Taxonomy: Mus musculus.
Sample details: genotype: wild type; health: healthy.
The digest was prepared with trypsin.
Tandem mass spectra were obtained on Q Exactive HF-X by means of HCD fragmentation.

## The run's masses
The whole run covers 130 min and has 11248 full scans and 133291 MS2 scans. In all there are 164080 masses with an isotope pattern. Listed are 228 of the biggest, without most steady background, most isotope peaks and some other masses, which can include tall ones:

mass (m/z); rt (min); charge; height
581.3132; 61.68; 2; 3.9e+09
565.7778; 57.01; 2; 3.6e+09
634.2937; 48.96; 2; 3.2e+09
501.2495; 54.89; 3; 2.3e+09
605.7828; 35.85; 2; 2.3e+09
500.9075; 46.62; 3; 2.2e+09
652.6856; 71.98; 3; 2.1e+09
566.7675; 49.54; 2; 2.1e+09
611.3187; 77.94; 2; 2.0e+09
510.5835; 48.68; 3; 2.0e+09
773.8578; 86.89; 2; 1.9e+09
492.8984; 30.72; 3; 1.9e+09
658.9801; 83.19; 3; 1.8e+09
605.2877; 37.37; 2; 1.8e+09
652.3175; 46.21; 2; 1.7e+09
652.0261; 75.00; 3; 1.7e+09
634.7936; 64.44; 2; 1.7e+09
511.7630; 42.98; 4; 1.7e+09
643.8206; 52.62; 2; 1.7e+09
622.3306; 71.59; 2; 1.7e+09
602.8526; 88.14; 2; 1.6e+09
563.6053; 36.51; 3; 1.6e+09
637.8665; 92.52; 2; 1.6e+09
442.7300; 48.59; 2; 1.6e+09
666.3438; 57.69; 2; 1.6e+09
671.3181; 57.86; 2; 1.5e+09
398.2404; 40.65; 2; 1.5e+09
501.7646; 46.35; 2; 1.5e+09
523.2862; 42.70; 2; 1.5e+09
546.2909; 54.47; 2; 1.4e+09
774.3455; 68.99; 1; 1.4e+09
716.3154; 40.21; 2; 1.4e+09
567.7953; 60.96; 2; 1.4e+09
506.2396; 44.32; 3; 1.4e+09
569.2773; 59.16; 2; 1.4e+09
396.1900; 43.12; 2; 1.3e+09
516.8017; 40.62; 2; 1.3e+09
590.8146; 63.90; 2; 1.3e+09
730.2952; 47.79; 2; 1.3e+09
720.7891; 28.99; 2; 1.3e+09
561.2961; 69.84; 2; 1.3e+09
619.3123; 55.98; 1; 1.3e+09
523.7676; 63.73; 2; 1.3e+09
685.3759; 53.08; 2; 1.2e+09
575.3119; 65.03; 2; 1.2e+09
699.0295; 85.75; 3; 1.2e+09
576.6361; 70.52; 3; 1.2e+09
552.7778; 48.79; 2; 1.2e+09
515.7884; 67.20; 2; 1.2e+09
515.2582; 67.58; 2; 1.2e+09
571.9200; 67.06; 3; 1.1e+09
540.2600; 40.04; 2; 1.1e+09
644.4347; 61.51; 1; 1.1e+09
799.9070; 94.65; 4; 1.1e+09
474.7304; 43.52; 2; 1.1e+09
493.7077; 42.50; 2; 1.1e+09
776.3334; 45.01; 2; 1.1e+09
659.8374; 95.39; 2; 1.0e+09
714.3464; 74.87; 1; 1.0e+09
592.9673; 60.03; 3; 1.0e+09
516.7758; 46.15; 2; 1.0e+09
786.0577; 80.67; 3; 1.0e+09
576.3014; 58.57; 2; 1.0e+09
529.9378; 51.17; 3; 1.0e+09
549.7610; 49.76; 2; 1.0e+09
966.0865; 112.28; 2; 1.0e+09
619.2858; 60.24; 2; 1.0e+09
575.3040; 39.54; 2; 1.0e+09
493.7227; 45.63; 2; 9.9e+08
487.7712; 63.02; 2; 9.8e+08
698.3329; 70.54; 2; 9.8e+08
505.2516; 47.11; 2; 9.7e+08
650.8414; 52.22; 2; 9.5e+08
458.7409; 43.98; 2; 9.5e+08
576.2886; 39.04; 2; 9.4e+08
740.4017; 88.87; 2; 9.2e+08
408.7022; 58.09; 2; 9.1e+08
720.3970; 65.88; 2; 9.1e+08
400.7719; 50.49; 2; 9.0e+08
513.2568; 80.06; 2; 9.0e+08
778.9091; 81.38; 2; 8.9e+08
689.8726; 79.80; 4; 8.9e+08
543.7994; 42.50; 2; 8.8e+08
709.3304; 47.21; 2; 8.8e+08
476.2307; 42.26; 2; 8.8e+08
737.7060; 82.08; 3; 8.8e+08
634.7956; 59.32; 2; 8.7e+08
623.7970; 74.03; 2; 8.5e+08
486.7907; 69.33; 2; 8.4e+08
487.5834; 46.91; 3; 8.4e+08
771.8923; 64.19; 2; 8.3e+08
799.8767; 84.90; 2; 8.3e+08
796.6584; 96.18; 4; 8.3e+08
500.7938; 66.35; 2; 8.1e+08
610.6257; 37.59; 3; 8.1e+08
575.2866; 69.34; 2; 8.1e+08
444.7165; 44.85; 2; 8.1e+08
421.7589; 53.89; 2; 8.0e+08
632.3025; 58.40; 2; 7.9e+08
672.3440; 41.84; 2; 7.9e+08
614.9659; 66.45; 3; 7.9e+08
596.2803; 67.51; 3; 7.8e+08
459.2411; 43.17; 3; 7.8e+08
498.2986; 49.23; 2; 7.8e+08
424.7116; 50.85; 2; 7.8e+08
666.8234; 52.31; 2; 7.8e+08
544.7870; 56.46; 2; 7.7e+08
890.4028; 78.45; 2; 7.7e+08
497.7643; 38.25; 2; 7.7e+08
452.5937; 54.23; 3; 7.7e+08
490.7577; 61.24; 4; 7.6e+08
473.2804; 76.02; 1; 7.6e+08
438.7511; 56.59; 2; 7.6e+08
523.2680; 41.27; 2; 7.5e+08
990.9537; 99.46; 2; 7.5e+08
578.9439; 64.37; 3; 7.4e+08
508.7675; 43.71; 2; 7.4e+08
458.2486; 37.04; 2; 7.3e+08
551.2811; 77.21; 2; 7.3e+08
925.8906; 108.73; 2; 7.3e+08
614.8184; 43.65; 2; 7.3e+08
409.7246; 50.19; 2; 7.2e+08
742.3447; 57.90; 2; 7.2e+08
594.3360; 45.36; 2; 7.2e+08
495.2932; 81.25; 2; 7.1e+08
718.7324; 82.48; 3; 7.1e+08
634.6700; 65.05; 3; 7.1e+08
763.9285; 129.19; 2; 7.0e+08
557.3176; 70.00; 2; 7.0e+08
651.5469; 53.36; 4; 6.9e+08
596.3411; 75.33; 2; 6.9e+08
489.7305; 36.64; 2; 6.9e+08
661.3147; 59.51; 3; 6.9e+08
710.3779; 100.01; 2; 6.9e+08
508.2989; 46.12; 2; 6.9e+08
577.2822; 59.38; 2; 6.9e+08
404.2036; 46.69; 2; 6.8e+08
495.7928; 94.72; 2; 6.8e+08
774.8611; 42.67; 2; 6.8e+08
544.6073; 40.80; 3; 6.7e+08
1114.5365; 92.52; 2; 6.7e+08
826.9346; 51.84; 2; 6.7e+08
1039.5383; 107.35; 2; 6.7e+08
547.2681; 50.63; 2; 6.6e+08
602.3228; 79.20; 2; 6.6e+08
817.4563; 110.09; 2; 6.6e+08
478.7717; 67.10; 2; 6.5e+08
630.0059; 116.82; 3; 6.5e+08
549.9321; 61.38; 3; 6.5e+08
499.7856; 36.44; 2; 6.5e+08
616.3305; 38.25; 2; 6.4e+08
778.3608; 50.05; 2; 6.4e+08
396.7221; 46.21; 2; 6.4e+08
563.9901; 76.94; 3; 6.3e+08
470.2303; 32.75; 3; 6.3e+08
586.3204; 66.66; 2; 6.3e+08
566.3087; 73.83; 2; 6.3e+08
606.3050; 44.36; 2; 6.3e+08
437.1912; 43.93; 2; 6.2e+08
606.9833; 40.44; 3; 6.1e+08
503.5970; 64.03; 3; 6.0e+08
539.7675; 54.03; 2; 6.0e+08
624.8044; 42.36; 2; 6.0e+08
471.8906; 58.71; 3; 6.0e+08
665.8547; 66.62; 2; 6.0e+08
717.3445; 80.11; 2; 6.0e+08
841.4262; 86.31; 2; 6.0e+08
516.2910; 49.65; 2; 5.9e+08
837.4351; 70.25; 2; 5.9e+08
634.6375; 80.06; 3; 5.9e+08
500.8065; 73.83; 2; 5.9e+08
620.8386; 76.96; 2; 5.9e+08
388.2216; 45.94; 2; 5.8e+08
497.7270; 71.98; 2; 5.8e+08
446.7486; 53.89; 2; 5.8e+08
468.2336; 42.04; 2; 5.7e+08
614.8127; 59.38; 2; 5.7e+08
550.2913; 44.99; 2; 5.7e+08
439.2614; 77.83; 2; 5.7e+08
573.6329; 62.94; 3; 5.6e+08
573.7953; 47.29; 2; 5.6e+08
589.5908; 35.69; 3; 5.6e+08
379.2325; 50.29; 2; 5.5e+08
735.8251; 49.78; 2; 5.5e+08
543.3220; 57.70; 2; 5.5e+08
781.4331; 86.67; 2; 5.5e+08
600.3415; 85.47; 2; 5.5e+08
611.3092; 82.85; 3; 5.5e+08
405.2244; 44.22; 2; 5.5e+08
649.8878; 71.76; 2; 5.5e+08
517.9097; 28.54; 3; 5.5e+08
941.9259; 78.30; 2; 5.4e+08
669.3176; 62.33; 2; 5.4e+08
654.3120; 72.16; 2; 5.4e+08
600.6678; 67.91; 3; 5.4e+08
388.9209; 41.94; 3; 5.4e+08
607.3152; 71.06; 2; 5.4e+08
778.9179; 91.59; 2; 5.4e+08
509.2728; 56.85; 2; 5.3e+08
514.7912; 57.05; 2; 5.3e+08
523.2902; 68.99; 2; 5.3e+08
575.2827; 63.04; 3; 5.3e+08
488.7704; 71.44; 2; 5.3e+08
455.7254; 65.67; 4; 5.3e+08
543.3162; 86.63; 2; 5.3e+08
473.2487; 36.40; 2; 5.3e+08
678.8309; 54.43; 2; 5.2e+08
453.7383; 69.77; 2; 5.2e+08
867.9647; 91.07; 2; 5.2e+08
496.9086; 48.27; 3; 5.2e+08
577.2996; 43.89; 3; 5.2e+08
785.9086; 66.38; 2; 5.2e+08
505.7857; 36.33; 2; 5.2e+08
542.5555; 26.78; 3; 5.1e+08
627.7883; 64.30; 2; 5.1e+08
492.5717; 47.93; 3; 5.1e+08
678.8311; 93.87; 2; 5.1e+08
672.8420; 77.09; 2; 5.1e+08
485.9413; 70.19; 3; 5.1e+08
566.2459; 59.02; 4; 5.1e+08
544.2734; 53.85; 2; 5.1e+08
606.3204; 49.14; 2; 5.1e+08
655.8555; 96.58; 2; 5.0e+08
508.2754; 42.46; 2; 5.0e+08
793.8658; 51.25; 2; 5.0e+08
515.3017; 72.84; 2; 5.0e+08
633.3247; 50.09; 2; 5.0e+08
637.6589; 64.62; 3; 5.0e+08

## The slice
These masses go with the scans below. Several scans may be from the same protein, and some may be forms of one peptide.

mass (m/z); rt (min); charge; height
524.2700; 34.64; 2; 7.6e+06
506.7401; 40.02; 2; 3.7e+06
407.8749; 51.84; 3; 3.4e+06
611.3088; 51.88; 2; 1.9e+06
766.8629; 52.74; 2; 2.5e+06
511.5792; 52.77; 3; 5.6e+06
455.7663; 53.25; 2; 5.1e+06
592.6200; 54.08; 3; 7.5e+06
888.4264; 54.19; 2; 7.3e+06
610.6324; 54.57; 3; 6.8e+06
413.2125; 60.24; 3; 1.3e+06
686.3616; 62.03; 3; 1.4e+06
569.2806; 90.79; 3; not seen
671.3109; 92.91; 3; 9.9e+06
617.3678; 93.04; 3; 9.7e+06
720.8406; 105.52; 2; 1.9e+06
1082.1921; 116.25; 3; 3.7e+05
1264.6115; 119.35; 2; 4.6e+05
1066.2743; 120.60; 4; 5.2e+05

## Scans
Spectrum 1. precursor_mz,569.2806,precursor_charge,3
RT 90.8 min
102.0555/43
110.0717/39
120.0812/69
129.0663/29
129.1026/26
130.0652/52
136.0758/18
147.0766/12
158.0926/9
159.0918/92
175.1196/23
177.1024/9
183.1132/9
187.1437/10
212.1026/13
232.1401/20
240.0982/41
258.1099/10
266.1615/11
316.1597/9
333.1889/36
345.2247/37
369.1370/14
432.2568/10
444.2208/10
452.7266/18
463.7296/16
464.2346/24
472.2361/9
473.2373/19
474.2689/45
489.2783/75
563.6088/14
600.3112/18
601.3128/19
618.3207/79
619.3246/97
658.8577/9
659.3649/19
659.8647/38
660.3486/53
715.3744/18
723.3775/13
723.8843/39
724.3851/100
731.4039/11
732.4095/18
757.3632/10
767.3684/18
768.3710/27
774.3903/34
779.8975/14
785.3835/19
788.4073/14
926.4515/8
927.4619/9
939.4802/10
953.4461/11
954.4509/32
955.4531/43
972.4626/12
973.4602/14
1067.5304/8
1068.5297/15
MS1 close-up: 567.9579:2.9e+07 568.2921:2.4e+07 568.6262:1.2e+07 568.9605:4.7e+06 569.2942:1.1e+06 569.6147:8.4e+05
Best match: HKWFEGFNWEGLR 99%
From: cGMP-dependent protein kinase 1 (Prkg1, P0C605)
Ions assigned:
102.0555: Imm-E
110.0717: Imm-H
120.0812: Imm-F
158.0926: y1-17
159.0918: Imm-W
175.1196: y1
266.1615: b2
345.2247: y3
452.7266: y7-17(2+)
474.2689: y4
563.6088: prec-17(3+)
660.3486: y5
757.3632: y6-17
767.3684: b6-18
774.3903: y6
785.3835: b6
Likely also present: EQELREWIEGVTGR [z=3] - y2 232.1401, b2 258.1099, y3 333.1889, y4 432.2568, y5 489.2783, y6 618.3207, y7 731.4039

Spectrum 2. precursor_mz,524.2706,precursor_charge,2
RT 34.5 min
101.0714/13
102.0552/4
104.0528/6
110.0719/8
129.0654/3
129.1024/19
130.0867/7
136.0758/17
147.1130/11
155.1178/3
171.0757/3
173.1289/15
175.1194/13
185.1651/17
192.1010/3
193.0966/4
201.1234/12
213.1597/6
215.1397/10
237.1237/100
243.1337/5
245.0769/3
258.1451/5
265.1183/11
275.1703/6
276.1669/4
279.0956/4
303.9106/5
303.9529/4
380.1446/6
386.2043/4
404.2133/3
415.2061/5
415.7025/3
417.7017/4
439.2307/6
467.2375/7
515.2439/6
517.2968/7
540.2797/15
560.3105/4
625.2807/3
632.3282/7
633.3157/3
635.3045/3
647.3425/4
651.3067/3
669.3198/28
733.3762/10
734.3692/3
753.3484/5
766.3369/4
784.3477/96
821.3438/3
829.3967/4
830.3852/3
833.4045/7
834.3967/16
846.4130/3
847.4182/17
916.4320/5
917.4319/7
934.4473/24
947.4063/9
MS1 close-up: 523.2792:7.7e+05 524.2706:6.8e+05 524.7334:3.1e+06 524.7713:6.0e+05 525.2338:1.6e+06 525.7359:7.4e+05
Best match: LSNTDLEQK 99%
From: Potassium-transporting ATPase alpha chain 2 (Atp12a, Q9Z1W8)
Ions assigned:
101.0714: Imm-Q
102.0552: Imm-E
129.1024: y1-18
130.0867: y1-17
147.1130: y1
173.1289: a2
201.1234: b2
258.1451: y2-17
275.1703: y2
386.2043: y3-18
404.2133: y3
415.2061: y7-18(2+)
415.7025: y7-17(2+)
517.2968: y4
632.3282: y5
733.3762: y6
829.3967: y7-18
830.3852: y7-17
847.4182: y7
916.4320: y8-18
917.4319: y8-17
934.4473: y8
Likely also present: TYDETYTR [z=2] - y1 175.1194, b2 265.1183, y2 276.1669, b3 380.1446, y3 439.2307, y4 540.2797, y5 669.3198, y6 784.3477, y7 947.4063

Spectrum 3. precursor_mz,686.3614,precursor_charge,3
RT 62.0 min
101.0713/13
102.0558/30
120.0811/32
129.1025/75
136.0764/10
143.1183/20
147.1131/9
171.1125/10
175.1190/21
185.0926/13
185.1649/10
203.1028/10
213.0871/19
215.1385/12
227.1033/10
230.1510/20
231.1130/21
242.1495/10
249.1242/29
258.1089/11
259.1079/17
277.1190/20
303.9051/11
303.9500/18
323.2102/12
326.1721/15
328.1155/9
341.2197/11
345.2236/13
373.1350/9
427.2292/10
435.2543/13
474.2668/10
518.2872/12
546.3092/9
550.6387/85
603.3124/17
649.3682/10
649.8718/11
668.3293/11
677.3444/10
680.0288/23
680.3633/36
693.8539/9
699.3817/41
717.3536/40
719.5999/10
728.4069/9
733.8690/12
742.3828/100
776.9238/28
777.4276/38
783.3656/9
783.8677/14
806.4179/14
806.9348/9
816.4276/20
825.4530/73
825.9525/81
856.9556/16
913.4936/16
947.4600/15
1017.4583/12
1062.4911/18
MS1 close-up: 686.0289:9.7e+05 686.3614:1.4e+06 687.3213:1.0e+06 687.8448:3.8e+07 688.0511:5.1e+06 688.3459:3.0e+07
Best match: ETITKPPKVDMVNEEIGR isolated at M+1 99%
From: Elongation factor-like GTPase 1 (Efl1, Q8C0D5)
Ions assigned:
102.0558: a1
175.1190: y1
203.1028: a2
213.0871: b2-18
323.2102: int. KPP
326.1721: b3-18
345.2236: y3
373.1350: int. NEE
474.2668: y4
546.3092: b10-18(2+)
603.3124: y5
680.0288: prec-18(3+)
680.3633: prec-17(3+)
693.8539: y12(2+)
717.3536: y6
733.8690: y13-17(2+)
742.3828: y13(2+)
806.4179: y14(2+)
816.4276: y7
856.9556: y15(2+)
913.4936: y16(2+)
947.4600: y8
1062.4911: y9

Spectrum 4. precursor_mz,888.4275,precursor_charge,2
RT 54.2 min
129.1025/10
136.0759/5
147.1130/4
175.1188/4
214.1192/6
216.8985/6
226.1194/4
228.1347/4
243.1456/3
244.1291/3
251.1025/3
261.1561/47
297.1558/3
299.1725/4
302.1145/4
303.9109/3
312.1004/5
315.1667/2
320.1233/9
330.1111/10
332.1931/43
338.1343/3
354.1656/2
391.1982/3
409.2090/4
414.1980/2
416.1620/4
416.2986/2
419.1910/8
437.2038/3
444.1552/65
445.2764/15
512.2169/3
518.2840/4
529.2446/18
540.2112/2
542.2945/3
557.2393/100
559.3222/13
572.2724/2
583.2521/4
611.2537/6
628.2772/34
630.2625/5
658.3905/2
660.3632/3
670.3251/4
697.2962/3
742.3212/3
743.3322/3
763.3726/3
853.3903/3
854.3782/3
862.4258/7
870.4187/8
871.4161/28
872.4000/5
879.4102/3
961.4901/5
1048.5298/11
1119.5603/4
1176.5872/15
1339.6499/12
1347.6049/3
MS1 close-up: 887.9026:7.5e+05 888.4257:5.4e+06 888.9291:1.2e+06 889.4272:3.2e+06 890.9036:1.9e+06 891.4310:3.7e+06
Best match: YSSVYGASVSDEDLKR 99%
From: MICOS complex subunit Mic19 (Chchd3, Q9CRB9)
Ions assigned:
136.0759: Imm-Y
175.1188: y1
251.1025: b2
320.1233: b3-18
338.1343: b3
409.2090: a4
416.2986: y3
419.1910: b4-18
437.2038: b4
660.3632: y5
670.3251: y12(2+)
763.3726: y14(2+)
862.4258: y7
879.4102: prec-18(2+)
961.4901: y8
1048.5298: y9
1119.5603: y10
1176.5872: y11
1339.6499: y12

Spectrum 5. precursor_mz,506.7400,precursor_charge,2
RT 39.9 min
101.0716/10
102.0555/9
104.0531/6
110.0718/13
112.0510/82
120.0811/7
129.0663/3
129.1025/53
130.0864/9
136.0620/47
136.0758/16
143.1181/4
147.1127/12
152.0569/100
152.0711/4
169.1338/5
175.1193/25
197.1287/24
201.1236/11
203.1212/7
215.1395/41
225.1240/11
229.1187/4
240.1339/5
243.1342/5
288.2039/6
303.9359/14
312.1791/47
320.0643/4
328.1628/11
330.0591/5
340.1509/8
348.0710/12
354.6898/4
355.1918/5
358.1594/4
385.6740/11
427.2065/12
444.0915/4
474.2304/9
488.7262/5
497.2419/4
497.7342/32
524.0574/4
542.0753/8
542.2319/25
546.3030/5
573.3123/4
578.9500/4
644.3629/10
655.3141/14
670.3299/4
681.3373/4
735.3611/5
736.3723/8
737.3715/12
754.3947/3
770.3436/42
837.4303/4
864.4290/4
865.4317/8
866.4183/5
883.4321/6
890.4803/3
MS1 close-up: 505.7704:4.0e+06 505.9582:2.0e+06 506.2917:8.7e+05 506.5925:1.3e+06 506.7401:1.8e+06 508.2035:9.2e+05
Best match: ELDLDDHR 99%
From: Potassium-transporting ATPase alpha chain 2 (Atp12a, Q9Z1W8)
Ions assigned:
102.0555: a1
110.0718: Imm-H
175.1193: y1
215.1395: a2
225.1240: b2-18
243.1342: b2
312.1791: y2
328.1628: y5(2+)
340.1509: b3-18
358.1594: b3
385.6740: y6(2+)
427.2065: y3
497.7342: prec-18(2+)
542.2319: y4
655.3141: y5
770.3436: y6
865.4317: y7-18
883.4321: y7

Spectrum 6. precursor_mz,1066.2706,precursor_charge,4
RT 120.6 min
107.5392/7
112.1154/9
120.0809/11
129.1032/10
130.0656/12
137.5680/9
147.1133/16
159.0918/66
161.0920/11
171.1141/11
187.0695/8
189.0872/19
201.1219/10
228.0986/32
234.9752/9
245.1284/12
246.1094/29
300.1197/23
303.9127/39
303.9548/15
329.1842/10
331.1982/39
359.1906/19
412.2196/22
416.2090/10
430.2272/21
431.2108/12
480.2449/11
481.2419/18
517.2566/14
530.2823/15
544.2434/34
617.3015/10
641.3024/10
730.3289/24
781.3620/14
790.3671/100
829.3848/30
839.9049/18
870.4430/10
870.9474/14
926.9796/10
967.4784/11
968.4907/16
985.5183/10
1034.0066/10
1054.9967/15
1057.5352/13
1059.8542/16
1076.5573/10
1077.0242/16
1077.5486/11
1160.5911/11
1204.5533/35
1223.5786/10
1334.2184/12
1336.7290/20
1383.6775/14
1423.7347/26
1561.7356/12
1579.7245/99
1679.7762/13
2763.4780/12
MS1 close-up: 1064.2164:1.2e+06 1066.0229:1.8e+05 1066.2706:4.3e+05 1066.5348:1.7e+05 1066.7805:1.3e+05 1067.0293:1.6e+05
Best match: TSGLASPQLVFSHWEVIPSDPFWVPTTEEEYLHFGEK isolated at M+2 85%; or another sequence or form 15%
From: Elongation factor-like GTPase 1 (Efl1, Q8C0D5)
Ions assigned:
120.0809: Imm-F
129.1032: y1-18
130.0656: y2-17(2+)
147.1133: y1
159.0918: Imm-W
161.0920: a2
171.1141: int. GL
187.0695: int. GE
189.0872: b2
228.0986: b3-18
245.1284: int. PF
246.1094: b3
300.1197: int. PSD
329.1842: int. SGLA
331.1982: a4
359.1906: b4
412.2196: b5-18
430.2272: b5
480.2449: y4
517.2566: b6
544.2434: int. PSDPF
617.3015: y5
781.3620: y13-18(2+)
790.3671: y13(2+)
839.9049: y14(2+)
870.4430: b16(2+)
870.9474: b16(2+)+i
926.9796: b17(2+)
1054.9967: y17(2+)
1076.5573: b20(2+)
1204.5533: y20(2+)
1561.7356: y13-18
1579.7245: y13

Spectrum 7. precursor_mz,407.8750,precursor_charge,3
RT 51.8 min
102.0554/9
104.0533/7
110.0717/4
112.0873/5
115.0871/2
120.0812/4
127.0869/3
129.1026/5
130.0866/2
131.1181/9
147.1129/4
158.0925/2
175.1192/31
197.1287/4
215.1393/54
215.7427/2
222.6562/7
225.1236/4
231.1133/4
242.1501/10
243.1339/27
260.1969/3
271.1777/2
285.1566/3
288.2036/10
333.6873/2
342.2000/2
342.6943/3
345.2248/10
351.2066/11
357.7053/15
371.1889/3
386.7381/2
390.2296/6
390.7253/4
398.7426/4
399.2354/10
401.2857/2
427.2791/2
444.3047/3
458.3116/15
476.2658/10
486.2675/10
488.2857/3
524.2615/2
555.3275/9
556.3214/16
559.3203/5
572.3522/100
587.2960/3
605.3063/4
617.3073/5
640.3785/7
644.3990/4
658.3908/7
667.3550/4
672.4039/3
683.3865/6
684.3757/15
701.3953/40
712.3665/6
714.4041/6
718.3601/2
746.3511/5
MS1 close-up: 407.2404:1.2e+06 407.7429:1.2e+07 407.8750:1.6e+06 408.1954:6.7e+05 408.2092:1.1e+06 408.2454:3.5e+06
Best match: LRSEMEMGLR 99%
From: Hexokinase-1 (Hk1, P17710)
Ions assigned:
102.0554: Imm-E
104.0533: Imm-M
112.0873: Imm-R-17
127.0869: b2-17(2+)
158.0925: y1-17
175.1192: y1
271.1777: y2-17
288.2036: y2
345.2248: y3
476.2658: y4
486.2675: b4
587.2960: y5-18
605.3063: y5
617.3073: b5
718.3601: a6
746.3511: b6

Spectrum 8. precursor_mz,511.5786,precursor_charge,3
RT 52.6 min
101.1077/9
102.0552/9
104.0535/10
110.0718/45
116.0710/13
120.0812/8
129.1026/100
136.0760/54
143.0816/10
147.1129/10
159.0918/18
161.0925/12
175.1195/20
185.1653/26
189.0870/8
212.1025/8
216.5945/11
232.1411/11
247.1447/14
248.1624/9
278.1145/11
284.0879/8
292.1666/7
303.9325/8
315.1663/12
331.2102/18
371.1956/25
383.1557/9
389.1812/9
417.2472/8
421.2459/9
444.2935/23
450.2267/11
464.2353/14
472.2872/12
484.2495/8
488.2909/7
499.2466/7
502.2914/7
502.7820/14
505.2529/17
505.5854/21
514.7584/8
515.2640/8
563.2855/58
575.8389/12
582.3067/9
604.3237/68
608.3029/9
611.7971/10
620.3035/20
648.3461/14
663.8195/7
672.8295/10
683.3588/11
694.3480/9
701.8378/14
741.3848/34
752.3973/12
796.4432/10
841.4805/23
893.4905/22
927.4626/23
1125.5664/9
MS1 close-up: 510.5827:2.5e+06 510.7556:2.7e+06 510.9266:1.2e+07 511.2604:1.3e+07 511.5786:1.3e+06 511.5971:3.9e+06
Best match: STEFTHENPLETK 90%
From: Potassium-transporting ATPase alpha chain 2 (Atp12a, Q9Z1W8)
Ions assigned:
101.1077: Imm-K
102.0552: Imm-E
110.0718: Imm-H
116.0710: y2-17(2+)
120.0812: Imm-F
129.1026: y1-18
147.1129: y1
161.0925: a2
189.0870: b2
248.1624: y2
484.2495: y8(2+)
505.5854: prec-18(3+)
608.3029: y10(2+)
663.8195: y11-18(2+)
672.8295: y11(2+)
683.3588: y6-18
Likely also present: KYNPTWHC(cam)IVGR [z=3] - y1 175.1195, y2 232.1411, b2 292.1666, y3 331.2102, y4 444.2935, y5 604.3237, y6 741.3848, y7 927.4626, y9 1125.5664

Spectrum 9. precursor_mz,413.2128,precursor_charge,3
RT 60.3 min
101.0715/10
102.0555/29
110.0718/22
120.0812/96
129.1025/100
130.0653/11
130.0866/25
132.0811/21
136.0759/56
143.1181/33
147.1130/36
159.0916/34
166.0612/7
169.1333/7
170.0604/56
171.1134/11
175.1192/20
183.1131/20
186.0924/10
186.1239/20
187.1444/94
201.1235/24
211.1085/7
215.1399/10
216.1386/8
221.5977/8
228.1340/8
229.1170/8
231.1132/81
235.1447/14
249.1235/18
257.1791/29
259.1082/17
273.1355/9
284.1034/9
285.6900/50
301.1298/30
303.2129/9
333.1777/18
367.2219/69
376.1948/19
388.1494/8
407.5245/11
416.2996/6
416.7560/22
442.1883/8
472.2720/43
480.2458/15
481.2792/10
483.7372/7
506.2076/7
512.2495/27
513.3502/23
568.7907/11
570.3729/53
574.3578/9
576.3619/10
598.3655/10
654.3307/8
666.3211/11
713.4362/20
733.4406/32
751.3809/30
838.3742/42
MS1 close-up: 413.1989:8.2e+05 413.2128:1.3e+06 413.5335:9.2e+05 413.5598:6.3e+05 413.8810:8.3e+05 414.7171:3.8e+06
Best match: TLGKGDWFGEK 99%
From: cGMP-dependent protein kinase 1 (Prkg1, P0C605)
Ions assigned:
102.0555: Imm-E
120.0812: Imm-F
129.1025: y1-18
130.0866: y1-17
147.1130: y1
159.0916: Imm-W
187.1444: a2
215.1399: b2
333.1777: y3
480.2458: y4
483.7372: y8(2+)
506.2076: int. GDWF
512.2495: y9(2+)
568.7907: y10(2+)
666.3211: y5
838.3742: y7
Likely also present: EFEVYGPIKR [z=3] - y1 175.1192, y2 303.2129, y3 416.2996, y4 513.3502, y5 570.3729, y6 733.4406

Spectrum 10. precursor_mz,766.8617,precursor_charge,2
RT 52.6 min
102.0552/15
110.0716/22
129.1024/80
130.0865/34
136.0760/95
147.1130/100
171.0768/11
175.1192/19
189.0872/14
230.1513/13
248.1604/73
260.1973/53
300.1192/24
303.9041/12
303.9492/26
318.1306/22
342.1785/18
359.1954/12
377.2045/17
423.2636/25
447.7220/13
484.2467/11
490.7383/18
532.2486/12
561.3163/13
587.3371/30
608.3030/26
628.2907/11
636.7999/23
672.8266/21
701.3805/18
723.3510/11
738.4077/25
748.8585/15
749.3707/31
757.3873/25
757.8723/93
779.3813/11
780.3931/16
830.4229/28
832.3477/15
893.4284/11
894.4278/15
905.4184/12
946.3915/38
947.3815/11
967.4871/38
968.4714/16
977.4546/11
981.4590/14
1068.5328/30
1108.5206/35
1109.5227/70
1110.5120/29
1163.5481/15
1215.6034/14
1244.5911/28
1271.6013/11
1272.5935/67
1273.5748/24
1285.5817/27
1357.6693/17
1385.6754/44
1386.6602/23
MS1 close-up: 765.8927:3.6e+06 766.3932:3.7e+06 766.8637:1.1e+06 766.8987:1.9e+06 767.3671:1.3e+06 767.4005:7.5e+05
The same neutral mass as scan 8, at another charge and at about the same time. The peaks in common include that scan's b2, y1, y2, y8(2+), y10(2+) and y11(2+).
Best match: STEFTHENPLETK 90%
From: Potassium-transporting ATPase alpha chain 2 (Atp12a, Q9Z1W8)
Ions assigned:
102.0552: Imm-E
110.0716: Imm-H
129.1024: y1-18
130.0865: y1-17
147.1130: y1
171.0768: b2-18
189.0872: b2
230.1513: y2-18
248.1604: y2
300.1192: b3-18
318.1306: b3
359.1954: y3-18
377.2045: y3
484.2467: y8(2+)
587.3371: y5
608.3030: y10(2+)
672.8266: y11(2+)
701.3805: y6
723.3510: y12(2+)
830.4229: y7
832.3477: b7
946.3915: b8
967.4871: y8
1068.5328: y9
1215.6034: y10
1285.5817: b11

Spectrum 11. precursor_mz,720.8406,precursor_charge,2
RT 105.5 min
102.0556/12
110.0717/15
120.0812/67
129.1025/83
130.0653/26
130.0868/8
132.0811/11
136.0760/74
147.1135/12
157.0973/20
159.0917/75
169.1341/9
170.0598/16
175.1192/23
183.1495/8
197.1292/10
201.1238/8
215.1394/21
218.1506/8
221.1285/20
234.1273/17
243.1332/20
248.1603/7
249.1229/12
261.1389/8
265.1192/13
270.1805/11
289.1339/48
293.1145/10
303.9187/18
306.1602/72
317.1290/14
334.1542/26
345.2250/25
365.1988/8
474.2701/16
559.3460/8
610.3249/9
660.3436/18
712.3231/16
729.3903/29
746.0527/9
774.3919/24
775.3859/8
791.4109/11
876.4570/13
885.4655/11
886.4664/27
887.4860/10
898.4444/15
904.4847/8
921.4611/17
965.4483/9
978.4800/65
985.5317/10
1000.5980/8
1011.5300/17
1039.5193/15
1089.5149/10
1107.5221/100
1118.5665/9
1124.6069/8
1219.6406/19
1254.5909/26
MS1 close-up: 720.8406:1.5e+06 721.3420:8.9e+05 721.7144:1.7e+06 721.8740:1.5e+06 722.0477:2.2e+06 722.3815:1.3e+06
Relative to scan 1, this peptide measures about 265.15 Da lighter. Shared peaks include that scan's y1, y3, y4, y5 and y6.
Best match: WFEGFNWEGLR 99%
From: cGMP-dependent protein kinase 1 (Prkg1, P0C605)
Ions assigned:
102.0556: Imm-E
120.0812: Imm-F
159.0917: Imm-W
175.1192: y1
306.1602: a2
334.1542: b2
345.2250: y3
474.2701: y4
660.3436: y5
712.3231: prec-17(2+)
774.3919: y6
921.4611: y7
978.4800: y8
1089.5149: y9-18
1107.5221: y9
1254.5909: y10
Likely also present: IHVNGVDYLIYFPITQDR [z=3] - y6 729.3903, y7 876.4570, b8 898.4444, b9 1011.5300, y8 1039.5193, b10 1124.6069

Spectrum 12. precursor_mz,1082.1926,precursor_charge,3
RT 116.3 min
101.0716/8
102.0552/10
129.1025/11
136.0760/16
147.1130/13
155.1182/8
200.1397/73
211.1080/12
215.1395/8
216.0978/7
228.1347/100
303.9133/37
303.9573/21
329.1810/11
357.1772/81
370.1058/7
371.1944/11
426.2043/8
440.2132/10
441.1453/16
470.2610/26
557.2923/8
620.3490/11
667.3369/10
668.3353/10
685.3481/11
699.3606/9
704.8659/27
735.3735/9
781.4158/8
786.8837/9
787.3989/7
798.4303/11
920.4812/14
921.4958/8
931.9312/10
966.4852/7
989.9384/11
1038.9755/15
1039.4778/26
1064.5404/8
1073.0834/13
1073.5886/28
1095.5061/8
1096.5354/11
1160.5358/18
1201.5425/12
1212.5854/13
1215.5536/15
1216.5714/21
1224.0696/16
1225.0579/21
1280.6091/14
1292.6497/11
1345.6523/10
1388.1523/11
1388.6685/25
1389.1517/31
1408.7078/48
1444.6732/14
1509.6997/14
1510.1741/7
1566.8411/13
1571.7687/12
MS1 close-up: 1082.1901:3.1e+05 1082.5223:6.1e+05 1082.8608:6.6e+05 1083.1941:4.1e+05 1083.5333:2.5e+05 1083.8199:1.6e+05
Best match: NLELSQIQEIVDC(cam)MYPVEYGKDSC(cam)IIK 99%
From: cGMP-dependent protein kinase 1 (Prkg1, P0C605)
Ions assigned:
101.0716: Imm-Q
102.0552: Imm-E
129.1025: y1-18
136.0760: Imm-Y
147.1130: y1
200.1397: a2
211.1080: b2-17
216.0978: int. SQ
228.1347: b2
329.1810: a3
357.1772: b3
371.1944: int. IQE
470.2610: b4
557.2923: b5
620.3490: y5
667.3369: b6-18
668.3353: b6-17
685.3481: b6
704.8659: y12(2+)
735.3735: y6
781.4158: b7-17
798.4303: b7
920.4812: y8
931.9312: y15(2+)
1038.9755: y17(2+)
1039.4778: y17(2+)+i
1095.5061: y18(2+)
1212.5854: y10
1215.5536: y20-17(2+)
1224.0696: y20(2+)
1280.6091: y21(2+)
1388.1523: y23(2+)
1408.7078: y12
1444.6732: y24(2+)
1571.7687: y13

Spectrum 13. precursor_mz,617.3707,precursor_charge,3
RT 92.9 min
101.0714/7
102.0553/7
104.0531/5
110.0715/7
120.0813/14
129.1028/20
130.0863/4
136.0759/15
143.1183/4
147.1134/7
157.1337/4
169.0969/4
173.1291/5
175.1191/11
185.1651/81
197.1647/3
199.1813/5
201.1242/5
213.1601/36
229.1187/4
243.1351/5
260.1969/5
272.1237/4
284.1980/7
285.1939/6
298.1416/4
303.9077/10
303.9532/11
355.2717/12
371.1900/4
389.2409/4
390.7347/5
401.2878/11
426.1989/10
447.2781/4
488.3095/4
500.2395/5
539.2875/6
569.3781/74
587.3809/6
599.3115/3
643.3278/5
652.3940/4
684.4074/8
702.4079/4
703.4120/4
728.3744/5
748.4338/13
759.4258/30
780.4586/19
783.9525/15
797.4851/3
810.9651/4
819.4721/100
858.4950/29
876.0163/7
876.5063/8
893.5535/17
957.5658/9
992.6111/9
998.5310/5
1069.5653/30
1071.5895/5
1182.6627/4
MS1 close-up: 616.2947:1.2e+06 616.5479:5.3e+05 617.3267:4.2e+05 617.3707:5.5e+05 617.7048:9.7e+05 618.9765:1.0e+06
Best match: KIIPAEQLVVGDVVEIK 99%
From: Potassium-transporting ATPase alpha chain 2 (Atp12a, Q9Z1W8)
Ions assigned:
101.0714: Imm-Q
102.0553: Imm-E
129.1028: y1-18
130.0863: y1-17
147.1134: y1
260.1969: y2
272.1237: int. VGD
298.1416: int. PAE
355.2717: b3
389.2409: y3
390.7347: b7(2+)
426.1989: int. PAEQ
447.2781: b8(2+)
488.3095: y4
539.2875: int. PAEQL
587.3809: y5
652.3940: b6
702.4079: y6
748.4338: y14(2+)
759.4258: y7
780.4586: b7
858.4950: y8
893.5535: b8
957.5658: y9
992.6111: b9

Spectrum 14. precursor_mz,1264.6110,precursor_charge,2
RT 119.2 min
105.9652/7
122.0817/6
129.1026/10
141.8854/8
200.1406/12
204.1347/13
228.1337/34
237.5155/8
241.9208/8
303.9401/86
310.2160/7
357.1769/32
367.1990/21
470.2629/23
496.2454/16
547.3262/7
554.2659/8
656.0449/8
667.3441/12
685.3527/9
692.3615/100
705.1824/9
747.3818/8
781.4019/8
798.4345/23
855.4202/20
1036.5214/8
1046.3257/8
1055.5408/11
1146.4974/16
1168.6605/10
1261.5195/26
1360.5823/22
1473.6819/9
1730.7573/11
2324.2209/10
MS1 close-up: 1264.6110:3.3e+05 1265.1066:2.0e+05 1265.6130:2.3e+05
Against scan 12, the neutral mass is about 716.35 Da lighter. The peaks in common include scan 12's b2, b3, b4, b6 and b7. Shifted by that mass: that scan's y8 to 204.1347 (y2 here), y10 to 496.2454 (y4 here), y12 to 692.3615 (y6 here), y13 to 855.4202 (y7 here).
Best match: NLELSQIQEIVDC(cam)MYPVEYGK 99%
From: cGMP-dependent protein kinase 1 (Prkg1, P0C605)
Ions assigned:
129.1026: y1-18
200.1406: a2
204.1347: y2
228.1337: b2
357.1769: b3
367.1990: y3
470.2629: b4
496.2454: y4
667.3441: b6-18
685.3527: b6
692.3615: y6
781.4019: b7-17
798.4345: b7
855.4202: y7
1055.5408: b9
1146.4974: y9
1261.5195: y10
1360.5823: y11
1473.6819: y12
1730.7573: y14

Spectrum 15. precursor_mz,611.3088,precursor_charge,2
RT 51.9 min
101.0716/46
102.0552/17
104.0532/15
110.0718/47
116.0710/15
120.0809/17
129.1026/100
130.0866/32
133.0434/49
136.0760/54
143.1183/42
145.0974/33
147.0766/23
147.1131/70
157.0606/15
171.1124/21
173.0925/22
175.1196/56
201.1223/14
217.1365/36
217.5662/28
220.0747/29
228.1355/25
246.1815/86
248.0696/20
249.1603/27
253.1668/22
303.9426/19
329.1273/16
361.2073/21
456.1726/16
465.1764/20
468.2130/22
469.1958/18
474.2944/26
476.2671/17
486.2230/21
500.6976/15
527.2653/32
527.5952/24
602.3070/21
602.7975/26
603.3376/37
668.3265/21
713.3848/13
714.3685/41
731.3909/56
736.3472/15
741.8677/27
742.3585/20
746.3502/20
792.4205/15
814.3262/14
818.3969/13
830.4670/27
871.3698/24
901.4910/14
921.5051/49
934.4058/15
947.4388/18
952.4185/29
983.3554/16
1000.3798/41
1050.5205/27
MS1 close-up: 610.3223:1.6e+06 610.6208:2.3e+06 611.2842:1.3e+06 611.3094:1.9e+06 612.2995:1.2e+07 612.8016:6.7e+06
Same neutral mass as scan 7, at another charge and at about the same time. Shared peaks include that scan's b6, y1 and y4.
Best match: LRSEMEMGLR 90%
From: Hexokinase-1 (Hk1, P17710)
Ions assigned:
102.0552: Imm-E
104.0532: Imm-M
175.1196: y1
253.1668: b2-17
476.2671: y4
602.3070: prec-18(2+)
602.7975: prec-17(2+)
736.3472: y6
746.3502: b6
934.4058: b8
952.4185: y8
Likely also present: C(cam)SVQHDSNAVQELDVK [z=3] - y1 147.1131, y2 246.1815, b2 248.0696, y3 361.2073, y4 474.2944, y5 603.3376, y6 731.3909, y7 830.4670

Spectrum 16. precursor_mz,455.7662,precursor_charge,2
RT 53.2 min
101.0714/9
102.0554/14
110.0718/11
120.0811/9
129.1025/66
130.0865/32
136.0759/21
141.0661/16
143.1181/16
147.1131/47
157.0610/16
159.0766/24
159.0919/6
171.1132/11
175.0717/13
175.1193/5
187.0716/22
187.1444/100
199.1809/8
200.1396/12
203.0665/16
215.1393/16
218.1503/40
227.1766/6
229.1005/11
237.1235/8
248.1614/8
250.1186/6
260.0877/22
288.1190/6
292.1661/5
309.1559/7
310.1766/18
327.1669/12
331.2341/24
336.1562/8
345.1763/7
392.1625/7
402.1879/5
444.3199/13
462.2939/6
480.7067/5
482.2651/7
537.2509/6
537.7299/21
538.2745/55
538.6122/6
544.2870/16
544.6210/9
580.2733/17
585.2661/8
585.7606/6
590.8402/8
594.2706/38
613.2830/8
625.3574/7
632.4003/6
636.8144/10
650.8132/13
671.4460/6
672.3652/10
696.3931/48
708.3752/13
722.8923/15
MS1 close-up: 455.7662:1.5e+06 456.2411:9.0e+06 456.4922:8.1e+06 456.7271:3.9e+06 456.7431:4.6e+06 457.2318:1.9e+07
Best match: TIAYTLTK 99%
From: Potassium-transporting ATPase alpha chain 2 (Atp12a, Q9Z1W8)
Ions assigned:
129.1025: y1-18
130.0865: y1-17
136.0759: Imm-Y
147.1131: y1
187.1444: a2
215.1393: b2
248.1614: y2
336.1562: int. AYT
462.2939: y4
625.3574: y5
696.3931: y6

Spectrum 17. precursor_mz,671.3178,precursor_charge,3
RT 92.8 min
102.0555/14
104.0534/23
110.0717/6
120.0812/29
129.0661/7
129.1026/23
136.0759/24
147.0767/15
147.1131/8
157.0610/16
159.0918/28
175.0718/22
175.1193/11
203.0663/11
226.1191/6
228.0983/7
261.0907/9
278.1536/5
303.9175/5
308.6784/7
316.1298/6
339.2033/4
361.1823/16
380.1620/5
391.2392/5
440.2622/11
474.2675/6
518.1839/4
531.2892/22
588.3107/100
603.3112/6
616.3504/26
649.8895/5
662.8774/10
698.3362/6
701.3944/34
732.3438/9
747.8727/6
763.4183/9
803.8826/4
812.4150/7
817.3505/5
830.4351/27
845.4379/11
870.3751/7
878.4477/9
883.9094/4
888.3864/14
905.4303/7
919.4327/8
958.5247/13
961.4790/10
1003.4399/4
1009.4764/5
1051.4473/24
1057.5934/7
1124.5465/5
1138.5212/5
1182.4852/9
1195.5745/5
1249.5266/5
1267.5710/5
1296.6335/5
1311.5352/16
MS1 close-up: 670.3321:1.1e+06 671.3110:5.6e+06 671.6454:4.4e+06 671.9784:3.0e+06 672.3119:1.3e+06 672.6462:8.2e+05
Best match: SSADAFHTAYMELGGLGER 90%
From: Potassium-transporting ATPase alpha chain 2 (Atp12a, Q9Z1W8)
Ions assigned:
102.0555: Imm-E
104.0534: Imm-M
110.0717: Imm-H
120.0812: Imm-F
136.0759: Imm-Y
147.0767: a2
157.0610: b2-18
175.0718: b2
175.1193: y1
228.0983: b3-18
261.0907: int. ME
361.1823: y3
474.2675: y4
531.2892: y5
588.3107: y6
701.3944: y7
817.3505: b8
830.4351: y8
870.3751: b9-18
883.9094: y16(2+)
888.3864: b9
919.4327: y17(2+)
961.4790: y9
1051.4473: b10
1124.5465: y10
1182.4852: b11
1195.5745: y11
1296.6335: y12
1311.5352: b12

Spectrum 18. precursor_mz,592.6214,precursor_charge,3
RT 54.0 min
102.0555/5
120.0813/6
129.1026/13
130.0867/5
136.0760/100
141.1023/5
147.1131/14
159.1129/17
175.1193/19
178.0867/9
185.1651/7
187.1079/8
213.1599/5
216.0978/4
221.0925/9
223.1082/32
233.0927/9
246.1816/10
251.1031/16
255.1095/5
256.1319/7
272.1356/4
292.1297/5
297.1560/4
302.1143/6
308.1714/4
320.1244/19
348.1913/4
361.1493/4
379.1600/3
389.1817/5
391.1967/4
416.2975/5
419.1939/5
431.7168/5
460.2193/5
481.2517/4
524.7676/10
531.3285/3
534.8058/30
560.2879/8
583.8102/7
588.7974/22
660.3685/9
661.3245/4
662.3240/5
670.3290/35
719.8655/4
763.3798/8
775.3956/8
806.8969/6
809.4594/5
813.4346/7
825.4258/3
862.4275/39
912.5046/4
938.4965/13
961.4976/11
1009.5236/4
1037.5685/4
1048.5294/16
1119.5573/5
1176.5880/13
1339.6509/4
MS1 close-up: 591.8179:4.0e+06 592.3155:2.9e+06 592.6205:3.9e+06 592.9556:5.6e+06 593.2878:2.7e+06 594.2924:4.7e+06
Same neutral mass as scan 4, in a different charge state and at about the same time. Recurring here: scan 4's y7, y8, y9, y10, y11, y12, y12(2+) and y14(2+).
Best match: YSSVYGASVSDEDLKR 99%
From: MICOS complex subunit Mic19 (Chchd3, Q9CRB9)
Ions assigned:
102.0555: Imm-E
136.0760: Imm-Y
159.1129: int. SV-28
175.1193: y1
187.1079: int. SV
216.0978: int. GAS
221.0925: int. YG
223.1082: a2
233.0927: b2-18
251.1031: b2
292.1297: int. YGA
320.1244: b3-18
379.1600: int. YGAS
391.1967: int. VYGA
416.2975: y3
419.1939: b4-18
431.7168: y7(2+)
481.2517: y8(2+)
524.7676: y9(2+)
531.3285: y4
560.2879: y10(2+)
588.7974: y11(2+)
660.3685: y5
661.3245: y12-18(2+)
670.3290: y12(2+)
719.8655: y13(2+)
763.3798: y14(2+)
775.3956: y6
806.8969: y15(2+)
862.4275: y7
961.4976: y8
1048.5294: y9
1119.5573: y10
1176.5880: y11
1339.6509: y12

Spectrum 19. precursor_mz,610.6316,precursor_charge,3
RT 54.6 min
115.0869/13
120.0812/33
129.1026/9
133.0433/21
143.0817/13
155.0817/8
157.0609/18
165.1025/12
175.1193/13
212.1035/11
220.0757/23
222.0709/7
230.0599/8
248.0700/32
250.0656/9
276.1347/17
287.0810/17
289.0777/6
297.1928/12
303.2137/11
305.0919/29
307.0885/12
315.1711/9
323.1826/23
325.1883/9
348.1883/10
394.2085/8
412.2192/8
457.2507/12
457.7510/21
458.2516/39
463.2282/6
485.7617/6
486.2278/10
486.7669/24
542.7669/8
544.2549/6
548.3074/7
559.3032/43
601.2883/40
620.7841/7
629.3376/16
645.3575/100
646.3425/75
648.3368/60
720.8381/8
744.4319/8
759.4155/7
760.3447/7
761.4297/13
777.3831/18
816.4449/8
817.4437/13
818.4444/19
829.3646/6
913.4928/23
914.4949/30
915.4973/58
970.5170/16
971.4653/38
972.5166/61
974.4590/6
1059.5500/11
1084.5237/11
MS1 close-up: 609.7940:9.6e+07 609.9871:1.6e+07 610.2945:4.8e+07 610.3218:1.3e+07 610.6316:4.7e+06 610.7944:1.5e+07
Best match: FQLSIHETEDPNDKR isolated at M+1 80%; or another sequence or form 20%
From: Potassium-transporting ATPase alpha chain 2 (Atp12a, Q9Z1W8), if the peptide is right
Ions assigned:
120.0812: Imm-F
175.1193: y1
276.1347: b2
303.2137: y2
315.1711: y5(2+)
620.7841: y10(2+)
629.3376: y5
720.8381: y12(2+)
777.3831: y13(2+)
974.4590: y8

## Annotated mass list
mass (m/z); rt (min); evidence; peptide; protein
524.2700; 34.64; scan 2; LSNTDLEQK; Atp12a
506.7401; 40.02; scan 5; ELDLDDHR; Atp12a
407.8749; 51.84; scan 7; LRSEMEMGLR; Hk1
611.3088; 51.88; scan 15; LRSEMEMGLR; Hk1
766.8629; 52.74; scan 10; STEFTHENPLETK; Atp12a
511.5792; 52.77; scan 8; STEFTHENPLETK; Atp12a
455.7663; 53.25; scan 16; TIAYTLTK; Atp12a
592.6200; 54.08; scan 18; YSSVYGASVSDEDLKR; Chchd3
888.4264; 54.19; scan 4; YSSVYGASVSDEDLKR; Chchd3
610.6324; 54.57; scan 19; FQLSIHETEDPNDKR isolated at M+1 (uncertain); Atp12a, if the peptide is right
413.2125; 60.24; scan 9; TLGKGDWFGEK; Prkg1
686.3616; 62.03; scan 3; ETITKPPKVDMVNEEIGR isolated at M+1; Efl1
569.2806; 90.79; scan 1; HKWFEGFNWEGLR; Prkg1
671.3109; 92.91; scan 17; SSADAFHTAYMELGGLGER; Atp12a
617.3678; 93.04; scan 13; KIIPAEQLVVGDVVEIK; Atp12a
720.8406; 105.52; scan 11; WFEGFNWEGLR; Prkg1
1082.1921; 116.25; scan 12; NLELSQIQEIVDC(cam)MYPVEYGKDSC(cam)IIK; Prkg1
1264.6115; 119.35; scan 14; NLELSQIQEIVDC(cam)MYPVEYGK; Prkg1
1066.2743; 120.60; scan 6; TSGLASPQLVFSHWEVIPSDPFWVPTTEEEYLHFGEK isolated at M+2; Efl1

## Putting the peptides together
- Scans 1, 9, 11, 12 and 14: 5 peptides of cGMP-dependent protein kinase 1 (Prkg1, P0C605). These scans cover residues 106-132, 283-293 and 616-628 of its 671 residues.
- Scans 2, 5, 8, 10, 13, 16 and 17: 6 peptides of Potassium-transporting ATPase alpha chain 2 (Atp12a, Q9Z1W8). These scans cover residues 50-66, 189-205, 239-251, 544-562 and 786-793 of its 1035 residues. Scan 19 may belong here too.
- Scans 3 and 6: 2 peptides of Elongation factor-like GTPase 1 (Efl1, Q8C0D5). These scans cover residues 694-711 and 1051-1087 of its 1127 residues.